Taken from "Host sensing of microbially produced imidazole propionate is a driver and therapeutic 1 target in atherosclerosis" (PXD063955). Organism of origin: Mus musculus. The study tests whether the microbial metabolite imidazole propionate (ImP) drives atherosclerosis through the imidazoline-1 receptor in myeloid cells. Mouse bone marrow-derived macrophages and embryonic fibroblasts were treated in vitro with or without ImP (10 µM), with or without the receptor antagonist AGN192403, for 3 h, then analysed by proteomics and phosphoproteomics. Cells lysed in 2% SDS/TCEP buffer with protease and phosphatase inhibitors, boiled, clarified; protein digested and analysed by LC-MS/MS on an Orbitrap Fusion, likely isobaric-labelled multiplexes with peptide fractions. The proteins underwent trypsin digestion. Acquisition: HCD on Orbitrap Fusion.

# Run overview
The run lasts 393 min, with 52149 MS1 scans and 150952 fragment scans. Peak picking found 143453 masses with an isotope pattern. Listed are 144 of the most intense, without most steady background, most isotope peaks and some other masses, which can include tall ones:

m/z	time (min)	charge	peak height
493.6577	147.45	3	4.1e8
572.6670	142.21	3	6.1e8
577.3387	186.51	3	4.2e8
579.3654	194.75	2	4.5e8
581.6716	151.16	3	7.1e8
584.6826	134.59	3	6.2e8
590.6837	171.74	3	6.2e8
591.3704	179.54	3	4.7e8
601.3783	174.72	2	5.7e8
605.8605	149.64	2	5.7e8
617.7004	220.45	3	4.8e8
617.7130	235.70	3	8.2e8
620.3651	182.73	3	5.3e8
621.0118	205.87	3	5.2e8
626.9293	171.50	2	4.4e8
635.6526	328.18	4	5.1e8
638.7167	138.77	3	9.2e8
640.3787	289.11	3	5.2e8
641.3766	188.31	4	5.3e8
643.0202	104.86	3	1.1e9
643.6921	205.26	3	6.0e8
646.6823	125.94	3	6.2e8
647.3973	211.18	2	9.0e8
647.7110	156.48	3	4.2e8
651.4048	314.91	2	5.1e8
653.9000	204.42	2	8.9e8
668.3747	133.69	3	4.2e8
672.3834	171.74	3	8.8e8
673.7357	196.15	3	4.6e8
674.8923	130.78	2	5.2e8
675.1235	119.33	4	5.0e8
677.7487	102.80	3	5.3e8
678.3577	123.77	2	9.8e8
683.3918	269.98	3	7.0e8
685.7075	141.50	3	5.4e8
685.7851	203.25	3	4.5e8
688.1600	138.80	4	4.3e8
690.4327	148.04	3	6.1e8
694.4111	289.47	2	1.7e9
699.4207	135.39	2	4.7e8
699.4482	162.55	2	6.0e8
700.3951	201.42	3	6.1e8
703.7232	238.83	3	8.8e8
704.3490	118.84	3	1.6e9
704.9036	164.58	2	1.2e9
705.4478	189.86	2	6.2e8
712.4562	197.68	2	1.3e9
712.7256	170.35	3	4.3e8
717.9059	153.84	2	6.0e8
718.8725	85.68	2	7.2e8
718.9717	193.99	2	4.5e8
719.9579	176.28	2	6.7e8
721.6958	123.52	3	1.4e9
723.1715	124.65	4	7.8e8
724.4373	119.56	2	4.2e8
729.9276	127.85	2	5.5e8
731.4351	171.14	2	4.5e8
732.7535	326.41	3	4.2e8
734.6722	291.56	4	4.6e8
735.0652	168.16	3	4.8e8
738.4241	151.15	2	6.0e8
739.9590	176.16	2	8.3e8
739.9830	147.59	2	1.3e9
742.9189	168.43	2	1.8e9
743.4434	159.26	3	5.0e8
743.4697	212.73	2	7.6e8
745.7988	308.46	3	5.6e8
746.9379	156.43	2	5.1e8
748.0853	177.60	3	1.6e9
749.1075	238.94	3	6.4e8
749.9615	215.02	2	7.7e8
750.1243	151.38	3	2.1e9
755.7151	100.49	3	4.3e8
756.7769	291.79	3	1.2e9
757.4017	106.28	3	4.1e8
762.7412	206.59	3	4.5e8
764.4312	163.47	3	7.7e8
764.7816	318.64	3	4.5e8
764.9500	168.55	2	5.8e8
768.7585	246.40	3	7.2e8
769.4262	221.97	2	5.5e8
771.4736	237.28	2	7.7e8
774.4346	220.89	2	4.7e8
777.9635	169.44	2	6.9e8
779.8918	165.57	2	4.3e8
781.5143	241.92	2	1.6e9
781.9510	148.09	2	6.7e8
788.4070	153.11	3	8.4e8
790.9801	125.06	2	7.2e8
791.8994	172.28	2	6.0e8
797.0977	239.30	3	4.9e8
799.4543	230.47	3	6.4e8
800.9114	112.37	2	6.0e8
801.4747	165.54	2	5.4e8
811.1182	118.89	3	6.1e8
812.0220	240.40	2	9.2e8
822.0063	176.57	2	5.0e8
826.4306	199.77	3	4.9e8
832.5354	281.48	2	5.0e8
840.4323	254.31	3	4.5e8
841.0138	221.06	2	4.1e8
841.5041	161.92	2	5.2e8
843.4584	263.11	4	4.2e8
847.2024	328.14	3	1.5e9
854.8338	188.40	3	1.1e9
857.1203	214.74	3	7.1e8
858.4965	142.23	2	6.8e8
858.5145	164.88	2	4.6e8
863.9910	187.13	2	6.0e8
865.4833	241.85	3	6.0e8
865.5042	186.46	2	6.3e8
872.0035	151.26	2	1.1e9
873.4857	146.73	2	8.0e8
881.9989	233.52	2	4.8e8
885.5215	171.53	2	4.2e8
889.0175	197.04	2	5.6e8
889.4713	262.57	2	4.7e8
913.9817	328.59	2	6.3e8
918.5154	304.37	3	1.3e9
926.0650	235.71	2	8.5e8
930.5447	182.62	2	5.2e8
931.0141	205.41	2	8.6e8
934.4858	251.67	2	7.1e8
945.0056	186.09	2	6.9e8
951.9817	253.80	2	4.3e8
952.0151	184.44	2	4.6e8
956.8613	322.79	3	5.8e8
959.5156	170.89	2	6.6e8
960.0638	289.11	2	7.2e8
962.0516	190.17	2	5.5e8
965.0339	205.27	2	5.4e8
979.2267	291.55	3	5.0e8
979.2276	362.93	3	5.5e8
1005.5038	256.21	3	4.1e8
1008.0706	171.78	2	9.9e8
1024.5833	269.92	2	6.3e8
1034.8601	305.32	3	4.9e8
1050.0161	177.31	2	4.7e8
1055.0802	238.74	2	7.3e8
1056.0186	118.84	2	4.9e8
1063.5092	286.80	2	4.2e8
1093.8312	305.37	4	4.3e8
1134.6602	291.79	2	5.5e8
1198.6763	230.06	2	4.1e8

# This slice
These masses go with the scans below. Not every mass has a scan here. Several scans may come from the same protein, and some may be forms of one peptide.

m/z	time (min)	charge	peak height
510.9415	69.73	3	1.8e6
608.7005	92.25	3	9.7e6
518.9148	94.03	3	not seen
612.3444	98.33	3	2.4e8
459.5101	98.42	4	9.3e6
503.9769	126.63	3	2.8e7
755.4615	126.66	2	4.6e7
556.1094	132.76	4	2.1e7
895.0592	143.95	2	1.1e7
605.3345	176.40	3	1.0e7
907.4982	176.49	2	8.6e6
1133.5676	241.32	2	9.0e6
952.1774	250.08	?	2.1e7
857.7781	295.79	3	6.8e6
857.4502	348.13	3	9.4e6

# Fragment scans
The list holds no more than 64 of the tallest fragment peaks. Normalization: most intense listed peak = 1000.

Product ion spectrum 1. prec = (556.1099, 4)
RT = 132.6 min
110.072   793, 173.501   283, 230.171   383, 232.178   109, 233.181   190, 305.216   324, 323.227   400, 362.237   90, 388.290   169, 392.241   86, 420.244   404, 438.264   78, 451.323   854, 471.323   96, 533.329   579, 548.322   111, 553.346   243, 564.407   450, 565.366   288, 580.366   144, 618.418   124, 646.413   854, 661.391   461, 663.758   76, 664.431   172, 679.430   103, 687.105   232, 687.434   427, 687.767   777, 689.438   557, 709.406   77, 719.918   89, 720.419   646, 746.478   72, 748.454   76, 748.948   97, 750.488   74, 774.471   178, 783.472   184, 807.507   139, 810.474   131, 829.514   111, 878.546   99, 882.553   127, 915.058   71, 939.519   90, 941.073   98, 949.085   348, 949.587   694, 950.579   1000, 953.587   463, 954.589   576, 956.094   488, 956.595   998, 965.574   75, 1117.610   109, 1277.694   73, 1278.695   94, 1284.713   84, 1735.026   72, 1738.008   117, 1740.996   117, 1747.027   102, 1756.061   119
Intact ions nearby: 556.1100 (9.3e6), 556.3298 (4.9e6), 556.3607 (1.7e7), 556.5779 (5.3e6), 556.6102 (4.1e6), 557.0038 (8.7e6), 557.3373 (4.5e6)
Candidates:
  [TMTpro]-K[TMTpro]K[TMTpro]LEMDLK[TMTpro] (prob. 90%)
Protein: Myosin-9 (Myh9, Q8VDD5)
Assigned peaks:
* 305.216 = tag ion
* 451.323 = y1
* 471.323 = b4^3+
* 553.346 = b6^3+
* 564.407 = y2
* 679.430 = y3
* 810.474 = y4
* 829.514 = b6^2+
* 939.519 = y5

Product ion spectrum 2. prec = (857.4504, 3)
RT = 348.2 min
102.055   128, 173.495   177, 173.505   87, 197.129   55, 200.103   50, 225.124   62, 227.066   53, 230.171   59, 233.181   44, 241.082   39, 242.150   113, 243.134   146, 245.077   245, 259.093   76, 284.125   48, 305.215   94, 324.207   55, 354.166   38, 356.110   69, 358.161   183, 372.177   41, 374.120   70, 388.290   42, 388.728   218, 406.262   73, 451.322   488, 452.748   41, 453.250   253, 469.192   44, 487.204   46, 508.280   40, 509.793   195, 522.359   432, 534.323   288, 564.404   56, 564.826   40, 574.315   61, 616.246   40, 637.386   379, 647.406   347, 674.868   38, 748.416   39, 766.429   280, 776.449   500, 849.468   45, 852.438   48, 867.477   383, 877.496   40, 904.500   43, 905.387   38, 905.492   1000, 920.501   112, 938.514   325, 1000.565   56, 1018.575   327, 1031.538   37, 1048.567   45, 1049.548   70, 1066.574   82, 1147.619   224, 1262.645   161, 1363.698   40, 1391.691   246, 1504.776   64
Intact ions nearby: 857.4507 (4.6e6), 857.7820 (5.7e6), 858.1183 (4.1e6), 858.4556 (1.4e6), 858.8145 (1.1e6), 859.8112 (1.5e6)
Candidates:
  [TMTpro]-TQLEELEDELQATEDAK[TMTpro] (prob. 99%)
Protein: Myosin-9 (Myh9, Q8VDD5) (or a close relative)
Assigned peaks:
* 102.055 = immonium E
* 200.103 = int. QA
* 225.124 = int. LE-H2O
* 227.066 = int. ED-H2O
* 241.082 = int. EE-H2O
* 242.150 = int. QL
* 243.134 = int. LE
* 245.077 = int. ED
* 259.093 = int. EE
* 305.215 = tag ion
* 354.166 = int. LEE-H2O
* 356.110 = int. EDE-H2O
* 358.161 = int. LED
* 372.177 = int. LEE
* 374.120 = int. EDE
* 406.262 = b1
* 451.322 = y1
* 487.204 = int. ELED
* 522.359 = y2
* 534.323 = b2
* 637.386 = y3
* 647.406 = b3
* 748.416 = y4-H2O
* 766.429 = y4
* 776.449 = b4
* 849.468 = y5-H2O
* 867.477 = y5
* 877.496 = a5
* 905.492 = b5
* 920.501 = y6-H2O
* 938.514 = y6
* 1000.565 = b6-H2O
* 1018.575 = b6
* 1048.567 = y7-H2O
* 1049.548 = y7-NH3
* 1066.574 = y7
* 1147.619 = b7
* 1262.645 = b8
* 1363.698 = a9
* 1391.691 = b9
* 1504.776 = b10

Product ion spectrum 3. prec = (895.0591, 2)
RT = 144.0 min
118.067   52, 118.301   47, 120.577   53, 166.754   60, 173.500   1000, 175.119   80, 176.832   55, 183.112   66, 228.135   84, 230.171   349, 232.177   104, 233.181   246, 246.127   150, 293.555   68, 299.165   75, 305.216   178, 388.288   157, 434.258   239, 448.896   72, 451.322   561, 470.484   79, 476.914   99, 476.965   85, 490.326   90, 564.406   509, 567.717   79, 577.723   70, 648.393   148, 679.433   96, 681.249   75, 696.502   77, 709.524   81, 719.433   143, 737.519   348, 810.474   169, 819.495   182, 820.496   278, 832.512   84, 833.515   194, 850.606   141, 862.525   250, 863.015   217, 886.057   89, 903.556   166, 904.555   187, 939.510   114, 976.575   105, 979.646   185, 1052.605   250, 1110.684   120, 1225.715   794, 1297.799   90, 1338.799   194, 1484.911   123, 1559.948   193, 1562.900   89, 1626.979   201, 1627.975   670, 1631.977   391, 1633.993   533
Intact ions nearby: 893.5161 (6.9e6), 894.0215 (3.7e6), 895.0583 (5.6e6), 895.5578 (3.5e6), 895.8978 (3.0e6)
Relative to scan 1, this peptide measures about 432.31 Da lighter. The peaks in common include scan 1's y1, y2, y3, y4 and y5.
Candidates:
  [TMTpro]-K[TMTpro]LEMDLK[TMTpro] (prob. 99%)
Protein: Myosin-9 (Myh9, Q8VDD5)
Assigned peaks:
* 305.216 = tag ion
* 451.322 = y1
* 564.406 = y2
* 679.433 = y3
* 709.524 = a1
* 737.519 = b1
* 810.474 = y4
* 850.606 = b2
* 886.057 = precursor-H2O^2+
* 939.510 = y5
* 979.646 = b3
* 1052.605 = y6
* 1110.684 = b4
* 1225.715 = b5
* 1338.799 = b6
Probable second peptide in the scan: [TMTpro]-EITALAPSTM[Oxidation]K[TMTpro]/2 at m/z 893.52, with b3 648.393, b4 719.433, b5 832.512, b6 903.556

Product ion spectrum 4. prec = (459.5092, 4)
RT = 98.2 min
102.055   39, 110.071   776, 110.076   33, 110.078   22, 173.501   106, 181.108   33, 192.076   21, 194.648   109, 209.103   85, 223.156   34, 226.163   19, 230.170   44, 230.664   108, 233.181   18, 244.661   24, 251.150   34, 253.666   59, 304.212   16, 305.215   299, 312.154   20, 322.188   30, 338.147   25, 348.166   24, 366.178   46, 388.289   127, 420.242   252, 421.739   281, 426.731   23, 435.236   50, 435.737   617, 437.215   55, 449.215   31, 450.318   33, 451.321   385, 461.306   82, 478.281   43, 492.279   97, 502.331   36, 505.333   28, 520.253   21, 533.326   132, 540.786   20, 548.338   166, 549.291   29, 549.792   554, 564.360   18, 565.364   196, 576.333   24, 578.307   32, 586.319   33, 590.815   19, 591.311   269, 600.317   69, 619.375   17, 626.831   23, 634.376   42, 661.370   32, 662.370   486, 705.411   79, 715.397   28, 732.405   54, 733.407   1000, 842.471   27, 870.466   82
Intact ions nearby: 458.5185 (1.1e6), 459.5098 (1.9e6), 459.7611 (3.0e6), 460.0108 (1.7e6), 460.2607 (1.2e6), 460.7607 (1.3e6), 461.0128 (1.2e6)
Candidates:
  [TMTpro]-DLEAHIDTANK[TMTpro] (prob. 99%)
Protein: Myosin-9 (Myh9, Q8VDD5)
Assigned peaks:
* 102.055 = immonium E
* 110.071 = immonium H
* 181.108 = int. AH-CO
* 209.103 = int. AH
* 223.156 = int. HI-CO
* 226.163 = y1^2+
* 251.150 = int. HI
* 305.215 = tag ion
* 322.188 = int. AHI
* 338.147 = int. EAH
* 366.178 = int. HID
* 420.242 = b1
* 426.731 = b5-H2O^2+
* 435.737 = b5^2+
* 437.215 = int. AHID
* 451.321 = y1
* 492.279 = b6^2+
* 505.333 = a2
* 533.326 = b2
* 540.786 = b7-H2O^2+
* 548.338 = y2-NH3
* 549.792 = b7^2+
* 565.364 = y2
* 591.311 = b8-H2O^2+
* 600.317 = b8^2+
* 619.375 = y3-NH3
* 626.831 = b9-H2O^2+
* 634.376 = a3
* 662.370 = b3
* 705.411 = a4
* 715.397 = b4-H2O
* 733.407 = b4
* 842.471 = a5
* 870.466 = b5

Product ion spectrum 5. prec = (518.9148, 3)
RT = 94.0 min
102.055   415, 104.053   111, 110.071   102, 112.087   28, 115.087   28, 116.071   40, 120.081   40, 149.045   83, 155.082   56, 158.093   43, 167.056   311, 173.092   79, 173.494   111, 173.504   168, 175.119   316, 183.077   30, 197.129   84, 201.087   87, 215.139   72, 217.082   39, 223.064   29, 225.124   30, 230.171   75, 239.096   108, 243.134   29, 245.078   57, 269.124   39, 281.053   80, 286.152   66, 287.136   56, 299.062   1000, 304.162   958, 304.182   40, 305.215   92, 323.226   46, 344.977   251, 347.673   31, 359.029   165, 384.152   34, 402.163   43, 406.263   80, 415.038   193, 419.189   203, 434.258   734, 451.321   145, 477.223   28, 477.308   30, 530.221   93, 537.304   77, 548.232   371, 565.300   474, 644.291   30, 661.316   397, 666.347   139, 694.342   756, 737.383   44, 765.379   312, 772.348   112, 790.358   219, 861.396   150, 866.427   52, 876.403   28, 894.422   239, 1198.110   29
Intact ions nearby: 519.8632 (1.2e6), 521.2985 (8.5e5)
Candidates:
  [TMTpro]-EMEAELEDER (prob. 99%)
Protein: Myosin-9 (Myh9, Q8VDD5)
Assigned peaks:
* 102.055 = immonium E
* 104.053 = immonium M
* 112.087 = immonium R-NH3
* 158.093 = y1-NH3
* 173.092 = int. EA-CO
* 175.119 = y1
* 183.077 = int. EA-H2O
* 201.087 = int. EA
* 215.139 = int. EL-CO
* 217.082 = int. ED-CO
* 225.124 = int. EL-H2O
* 243.134 = int. EL
* 245.078 = int. ED
* 286.152 = y2-H2O
* 287.136 = y2-NH3
* 304.162 = y2
* 305.215 = tag ion
* 402.163 = y3-NH3
* 406.263 = a1
* 419.189 = y3
* 434.258 = b1
* 530.221 = y4-H2O
* 537.304 = a2
* 548.232 = y4
* 565.300 = b2
* 644.291 = y5-NH3
* 661.316 = y5
* 666.347 = a3
* 694.342 = b3
* 737.383 = a4
* 765.379 = b4
* 772.348 = y6-H2O
* 790.358 = y6
* 861.396 = y7
* 866.427 = a5
* 876.403 = b5-H2O
* 894.422 = b5

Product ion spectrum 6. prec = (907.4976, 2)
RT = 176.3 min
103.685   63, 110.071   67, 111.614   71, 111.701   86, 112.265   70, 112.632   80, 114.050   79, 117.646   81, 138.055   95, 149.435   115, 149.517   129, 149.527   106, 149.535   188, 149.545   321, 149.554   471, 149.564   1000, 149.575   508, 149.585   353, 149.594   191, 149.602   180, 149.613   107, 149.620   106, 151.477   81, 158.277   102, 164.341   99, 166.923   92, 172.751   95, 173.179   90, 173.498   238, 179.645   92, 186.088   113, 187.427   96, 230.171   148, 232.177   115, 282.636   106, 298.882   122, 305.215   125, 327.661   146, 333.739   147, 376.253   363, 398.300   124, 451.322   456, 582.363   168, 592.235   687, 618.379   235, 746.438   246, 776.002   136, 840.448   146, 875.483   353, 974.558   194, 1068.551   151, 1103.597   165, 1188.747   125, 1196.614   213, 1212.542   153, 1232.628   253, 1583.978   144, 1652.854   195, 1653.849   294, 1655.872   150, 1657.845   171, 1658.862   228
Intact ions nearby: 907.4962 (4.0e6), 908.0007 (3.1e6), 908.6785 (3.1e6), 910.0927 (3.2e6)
Candidates:
  [TMTpro]-ALEQQ[Deamidated]VEEMK[TMTpro] (prob. 99%)
Protein: Myosin-9 (Myh9, Q8VDD5)
Assigned peaks:
* 305.215 = tag ion
* 376.253 = b1
* 451.322 = y1
* 582.363 = y2
* 618.379 = b3
* 746.438 = b4
* 840.448 = y4
* 875.483 = b5
* 974.558 = b6
* 1068.551 = y6
* 1103.597 = b7
* 1196.614 = y7
* 1232.628 = b8

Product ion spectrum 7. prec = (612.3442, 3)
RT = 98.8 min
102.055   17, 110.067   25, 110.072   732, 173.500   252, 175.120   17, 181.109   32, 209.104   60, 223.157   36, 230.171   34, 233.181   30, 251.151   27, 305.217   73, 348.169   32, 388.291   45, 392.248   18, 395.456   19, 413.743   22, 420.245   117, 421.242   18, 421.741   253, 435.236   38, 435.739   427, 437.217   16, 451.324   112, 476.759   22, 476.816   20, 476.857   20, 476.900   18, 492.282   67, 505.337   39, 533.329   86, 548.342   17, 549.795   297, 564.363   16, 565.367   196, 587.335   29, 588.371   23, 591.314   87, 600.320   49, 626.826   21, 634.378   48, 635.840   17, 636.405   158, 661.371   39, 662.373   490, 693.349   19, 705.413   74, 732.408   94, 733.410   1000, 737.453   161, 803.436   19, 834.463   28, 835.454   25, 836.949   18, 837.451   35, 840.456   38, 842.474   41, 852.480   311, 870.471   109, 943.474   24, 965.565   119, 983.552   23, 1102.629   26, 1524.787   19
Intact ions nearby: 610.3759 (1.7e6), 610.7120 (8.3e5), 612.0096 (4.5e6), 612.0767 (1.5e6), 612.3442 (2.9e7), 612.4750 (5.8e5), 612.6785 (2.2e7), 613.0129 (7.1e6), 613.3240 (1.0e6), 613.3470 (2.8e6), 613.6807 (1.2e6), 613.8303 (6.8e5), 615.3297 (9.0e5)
Same neutral mass as scan 4, in a different charge state. Recurring here: that scan's b4, b5, b5^2+, b6^2+, b7^2+, b8^2+, y1 and y2.
Candidates:
  [TMTpro]-DLEAHIDTANK[TMTpro] (prob. 99%)
Protein: Myosin-9 (Myh9, Q8VDD5)
Assigned peaks:
* 102.055 = immonium E
* 110.072 = immonium H
* 181.109 = int. AH-CO
* 209.104 = int. AH
* 223.157 = int. HI-CO
* 251.151 = int. HI
* 305.217 = tag ion
* 392.248 = a1
* 420.245 = b1
* 435.739 = b5^2+
* 437.217 = int. AHID
* 451.324 = y1
* 492.282 = b6^2+
* 505.337 = a2
* 533.329 = b2
* 548.342 = y2-NH3
* 549.795 = b7^2+
* 565.367 = y2
* 587.335 = y8^2+
* 591.314 = b8-H2O^2+
* 600.320 = b8^2+
* 634.378 = a3
* 635.840 = b9^2+
* 636.405 = y3
* 662.373 = b3
* 705.413 = a4
* 733.410 = b4
* 737.453 = y4
* 834.463 = y5-H2O
* 835.454 = y5-NH3
* 842.474 = a5
* 852.480 = y5
* 870.471 = b5
* 965.565 = y6
* 983.552 = b6
* 1102.629 = y7

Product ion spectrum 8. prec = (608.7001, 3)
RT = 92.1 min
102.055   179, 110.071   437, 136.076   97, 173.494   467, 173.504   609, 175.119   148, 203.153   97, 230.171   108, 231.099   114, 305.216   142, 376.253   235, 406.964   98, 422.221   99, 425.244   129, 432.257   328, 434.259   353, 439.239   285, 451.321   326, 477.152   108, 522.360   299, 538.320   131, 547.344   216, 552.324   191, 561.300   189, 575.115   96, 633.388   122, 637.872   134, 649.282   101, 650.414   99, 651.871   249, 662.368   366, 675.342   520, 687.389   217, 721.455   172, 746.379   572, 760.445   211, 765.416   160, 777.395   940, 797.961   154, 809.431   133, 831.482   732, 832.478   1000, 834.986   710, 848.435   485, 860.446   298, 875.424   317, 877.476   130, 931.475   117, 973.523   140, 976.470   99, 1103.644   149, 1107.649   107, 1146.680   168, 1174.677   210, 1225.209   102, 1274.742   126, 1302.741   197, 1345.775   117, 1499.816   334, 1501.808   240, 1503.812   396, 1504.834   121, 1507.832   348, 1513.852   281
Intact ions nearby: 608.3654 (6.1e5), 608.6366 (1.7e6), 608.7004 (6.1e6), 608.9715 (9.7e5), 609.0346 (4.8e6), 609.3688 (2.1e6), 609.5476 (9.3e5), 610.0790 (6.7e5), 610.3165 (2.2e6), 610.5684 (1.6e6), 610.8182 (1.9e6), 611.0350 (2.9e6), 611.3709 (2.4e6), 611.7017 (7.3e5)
Candidates:
  [TMTpro]-ASREEILAQAK[TMTpro] (prob. 99%)
Protein: Myosin-9 (Myh9, Q8VDD5)
Assigned peaks:
* 102.055 = immonium E
* 305.216 = tag ion
* 376.253 = b1
* 439.239 = b5^2+
* 451.321 = y1
* 522.360 = y2
* 552.324 = b7^2+
* 633.388 = y3-NH3
* 650.414 = y3
* 651.871 = b9^2+
* 687.389 = b10^2+
* 721.455 = y4
* 860.446 = b5-NH3
* 877.476 = b5
* 973.523 = b6-NH3
* 1103.644 = b7
* 1146.680 = a8
* 1174.677 = b8
* 1274.742 = a9
* 1302.741 = b9
Probable second peptide in the scan: [TMTpro]-ELDDATEANEGLSR/3 at m/z 608.64, with y1 175.119, y4 432.257, b2 547.344, y5 561.300, b3 662.368, y6 675.342, y7 746.379, b4 777.395, b5 848.435, y8 875.424, y9 976.470

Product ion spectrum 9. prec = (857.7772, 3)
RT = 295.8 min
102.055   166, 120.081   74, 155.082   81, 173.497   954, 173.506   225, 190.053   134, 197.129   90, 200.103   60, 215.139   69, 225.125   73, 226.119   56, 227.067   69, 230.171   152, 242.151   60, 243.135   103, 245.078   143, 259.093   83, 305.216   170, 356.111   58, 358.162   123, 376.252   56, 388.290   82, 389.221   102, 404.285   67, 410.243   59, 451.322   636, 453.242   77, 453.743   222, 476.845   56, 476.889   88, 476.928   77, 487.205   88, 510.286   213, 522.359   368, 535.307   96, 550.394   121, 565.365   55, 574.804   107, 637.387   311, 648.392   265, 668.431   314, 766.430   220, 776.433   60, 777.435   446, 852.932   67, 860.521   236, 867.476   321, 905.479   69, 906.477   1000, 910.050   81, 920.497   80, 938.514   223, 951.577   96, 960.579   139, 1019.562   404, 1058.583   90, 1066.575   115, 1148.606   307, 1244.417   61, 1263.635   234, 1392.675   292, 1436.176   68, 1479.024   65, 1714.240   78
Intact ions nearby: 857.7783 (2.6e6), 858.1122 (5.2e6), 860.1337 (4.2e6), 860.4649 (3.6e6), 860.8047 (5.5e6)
Relative to scan 2, the neutral mass is about 0.98 Da heavier. Shared peaks include that scan's y1, y2, y3, y4, y5, y6 and y7. Shifted by that mass: that scan's b2 to 535.307, b3 to 648.392, b4 to 777.435, b5 to 906.477, b6 to 1019.562.
Candidates:
  [TMTpro]-TQ[Deamidated]LEELEDELQATEDAK[TMTpro] (prob. 98%)
Protein: Myosin-9 (Myh9, Q8VDD5) (or a close relative)
Assigned peaks:
* 102.055 = immonium E
* 200.103 = int. QA
* 215.139 = int. Q[Deamidated]L-CO
* 227.067 = int. ED-H2O
* 242.151 = int. LQ
* 243.135 = int. Q[Deamidated]L
* 245.078 = int. ED
* 259.093 = int. EE
* 305.216 = tag ion
* 358.162 = int. LED
* 451.322 = y1
* 487.205 = int. ELED
* 522.359 = y2
* 535.307 = b2
* 637.387 = y3
* 648.392 = b3
* 766.430 = y4
* 777.435 = b4
* 867.476 = y5
* 906.477 = b5
* 920.497 = y6-H2O
* 938.514 = y6
* 1019.562 = b6
* 1066.575 = y7
* 1148.606 = b7
* 1263.635 = b8
* 1392.675 = b9

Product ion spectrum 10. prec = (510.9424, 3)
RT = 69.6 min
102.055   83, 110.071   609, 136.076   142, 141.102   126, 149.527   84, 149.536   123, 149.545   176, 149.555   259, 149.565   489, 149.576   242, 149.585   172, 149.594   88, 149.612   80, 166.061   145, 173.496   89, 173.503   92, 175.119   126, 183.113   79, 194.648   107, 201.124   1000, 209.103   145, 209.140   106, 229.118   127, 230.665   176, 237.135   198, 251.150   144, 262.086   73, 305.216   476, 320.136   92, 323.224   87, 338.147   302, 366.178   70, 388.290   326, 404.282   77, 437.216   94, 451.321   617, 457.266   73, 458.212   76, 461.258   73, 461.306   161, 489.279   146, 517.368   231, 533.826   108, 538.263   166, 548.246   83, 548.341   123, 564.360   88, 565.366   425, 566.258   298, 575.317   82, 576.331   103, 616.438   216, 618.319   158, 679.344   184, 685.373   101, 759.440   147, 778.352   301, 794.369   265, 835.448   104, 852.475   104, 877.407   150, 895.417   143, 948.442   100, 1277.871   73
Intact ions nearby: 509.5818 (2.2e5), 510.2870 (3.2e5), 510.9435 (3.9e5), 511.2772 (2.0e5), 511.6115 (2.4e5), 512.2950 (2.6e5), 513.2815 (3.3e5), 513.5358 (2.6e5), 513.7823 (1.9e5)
Compared with scan 4, the neutral mass is about 304.20 Da lighter. The peaks in common include scan 4's y1 and y2. Shifted by that mass: scan 4's b2 to 229.118, b5 to 566.258.
Candidates:
  DLEAHIDTANK[TMTpro] (prob. 99%)
Protein: Myosin-9 (Myh9, Q8VDD5)
Assigned peaks:
* 102.055 = immonium E
* 110.071 = immonium H
* 201.124 = a2
* 229.118 = b2
* 305.216 = tag ion
* 320.136 = int. EAH-H2O
* 338.147 = int. EAH
* 366.178 = int. HID
* 437.216 = int. AHID
* 451.321 = y1
* 538.263 = a5
* 548.246 = b5-H2O
* 548.341 = y2-NH3
* 565.366 = y2
* 566.258 = b5
* 679.344 = b6
* 794.369 = b7
* 835.448 = y5-NH3
* 852.475 = y5
* 877.407 = b8-H2O
* 895.417 = b8
* 948.442 = b9-H2O

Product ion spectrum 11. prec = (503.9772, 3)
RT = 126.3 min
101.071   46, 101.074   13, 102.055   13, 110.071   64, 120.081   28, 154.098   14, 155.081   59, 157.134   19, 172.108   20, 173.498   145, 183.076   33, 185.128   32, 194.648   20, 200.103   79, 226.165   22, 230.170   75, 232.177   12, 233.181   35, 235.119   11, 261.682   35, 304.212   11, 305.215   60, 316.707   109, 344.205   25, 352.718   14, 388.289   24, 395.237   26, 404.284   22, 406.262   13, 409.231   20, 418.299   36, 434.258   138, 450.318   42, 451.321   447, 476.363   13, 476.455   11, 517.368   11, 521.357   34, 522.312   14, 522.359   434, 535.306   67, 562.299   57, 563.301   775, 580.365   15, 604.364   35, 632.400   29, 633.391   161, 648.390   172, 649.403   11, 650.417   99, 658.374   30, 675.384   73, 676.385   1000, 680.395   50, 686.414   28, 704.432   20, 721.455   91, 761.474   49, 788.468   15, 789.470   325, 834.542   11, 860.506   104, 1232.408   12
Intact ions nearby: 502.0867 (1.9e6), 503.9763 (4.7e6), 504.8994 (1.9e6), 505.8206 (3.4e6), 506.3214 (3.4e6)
Relative to scan 8, the neutral mass is about 314.17 Da lighter. Recurring here: scan 8's y1, y2, y3 and y4. Moved by the same mass: that scan's b5 to 563.301 (b2 here), b7 to 789.470 (b4 here), b8 to 860.506 (b5 here).
Candidates:
  [TMTpro]-EEILAQAK[TMTpro] (prob. 99%)
Protein: Myosin-9 (Myh9, Q8VDD5)
Assigned peaks:
* 101.071 = immonium Q
* 102.055 = immonium E
* 157.134 = int. LA-CO
* 172.108 = int. AQ-CO
* 185.128 = int. LA
* 200.103 = int. AQ
* 226.165 = y1^2+
* 261.682 = y2^2+
* 305.215 = tag ion
* 352.718 = y4-NH3^2+
* 406.262 = a1
* 434.258 = b1
* 451.321 = y1
* 522.359 = y2
* 535.306 = a2
* 563.301 = b2
* 633.391 = y3-NH3
* 648.390 = a3
* 650.417 = y3
* 658.374 = b3-H2O
* 676.385 = b3
* 704.432 = y4-NH3
* 721.455 = y4
* 761.474 = a4
* 789.470 = b4
* 834.542 = y5
* 860.506 = b5

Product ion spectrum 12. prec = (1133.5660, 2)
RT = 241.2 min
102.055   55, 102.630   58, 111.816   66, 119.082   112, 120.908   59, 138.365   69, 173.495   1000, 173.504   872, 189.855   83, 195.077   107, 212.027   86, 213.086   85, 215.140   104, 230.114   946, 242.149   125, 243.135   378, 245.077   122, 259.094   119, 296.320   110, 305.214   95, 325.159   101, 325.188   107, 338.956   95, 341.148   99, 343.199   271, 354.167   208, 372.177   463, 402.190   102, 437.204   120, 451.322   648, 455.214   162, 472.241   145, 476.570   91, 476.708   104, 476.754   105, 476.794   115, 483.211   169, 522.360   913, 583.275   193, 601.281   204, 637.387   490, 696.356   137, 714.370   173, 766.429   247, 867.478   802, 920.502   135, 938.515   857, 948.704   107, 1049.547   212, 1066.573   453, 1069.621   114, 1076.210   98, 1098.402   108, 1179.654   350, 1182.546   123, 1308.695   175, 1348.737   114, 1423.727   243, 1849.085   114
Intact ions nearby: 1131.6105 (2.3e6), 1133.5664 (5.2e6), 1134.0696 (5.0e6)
Relative to scan 2, the neutral mass is about 304.21 Da lighter. Shared peaks include scan 2's y1, y2, y3, y4, y5, y6 and y7. Moved by the same mass: that scan's b2 to 230.114, b3 to 343.199, b4 to 472.241, b5 to 601.281, b6 to 714.370.
Candidates:
  TQLEELEDELQATEDAK[TMTpro] (prob. 99%)
Protein: Myosin-9 (Myh9, Q8VDD5) (or a close relative)
Assigned peaks:
* 102.055 = immonium E
* 213.086 = b2-NH3
* 215.140 = int. LE-CO
* 230.114 = b2
* 242.149 = int. QL
* 243.135 = int. LE
* 245.077 = int. ED
* 259.094 = int. EE
* 305.214 = tag ion
* 325.188 = b3-H2O
* 343.199 = b3
* 354.167 = int. LEE-H2O
* 372.177 = int. LEE
* 451.322 = y1
* 455.214 = b4-NH3
* 472.241 = b4
* 522.360 = y2
* 583.275 = b5-H2O
* 601.281 = b5
* 637.387 = y3
* 696.356 = b6-H2O
* 714.370 = b6
* 766.429 = y4
* 867.478 = y5
* 920.502 = y6-H2O
* 938.515 = y6
* 1049.547 = y7-NH3
* 1066.573 = y7
* 1179.654 = y8
* 1182.546 = b10-H2O
* 1308.695 = y9
* 1423.727 = y10

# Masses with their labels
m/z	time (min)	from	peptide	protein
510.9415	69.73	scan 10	DLEAHIDTANK[TMTpro]	Myh9
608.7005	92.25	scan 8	[TMTpro]-ASREEILAQAK[TMTpro]	Myh9
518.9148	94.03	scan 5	[TMTpro]-EMEAELEDER	Myh9
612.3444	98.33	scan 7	[TMTpro]-DLEAHIDTANK[TMTpro]	Myh9
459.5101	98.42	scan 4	[TMTpro]-DLEAHIDTANK[TMTpro]	Myh9
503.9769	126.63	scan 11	[TMTpro]-EEILAQAK[TMTpro]	Myh9
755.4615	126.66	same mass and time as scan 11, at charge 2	[TMTpro]-EEILAQAK[TMTpro]	Myh9
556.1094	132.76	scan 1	[TMTpro]-K[TMTpro]K[TMTpro]LEMDLK[TMTpro]	Myh9
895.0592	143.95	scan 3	[TMTpro]-K[TMTpro]LEMDLK[TMTpro]	Myh9
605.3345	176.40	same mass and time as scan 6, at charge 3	[TMTpro]-ALEQQ[Deamidated]VEEMK[TMTpro]	Myh9
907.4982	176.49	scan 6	[TMTpro]-ALEQQ[Deamidated]VEEMK[TMTpro]	Myh9
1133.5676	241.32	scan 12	TQLEELEDELQATEDAK[TMTpro]	Myh9 (or a close relative)
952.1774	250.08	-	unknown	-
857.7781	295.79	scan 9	[TMTpro]-TQ[Deamidated]LEELEDELQATEDAK[TMTpro]	Myh9 (or a close relative)
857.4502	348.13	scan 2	[TMTpro]-TQLEELEDELQATEDAK[TMTpro]	Myh9 (or a close relative)

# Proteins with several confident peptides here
- Scans 1, 2, 3, 4, 5, 6, 7, 8, 9, 10, 11 and 12: 8 peptides of Myosin-9 (Myh9, Q8VDD5). These scans cover residues 1529-1555, 1593-1602, 1613-1631 and 1659-1669 of its 1960 residues. 1 of the peptides could also come from a close relative.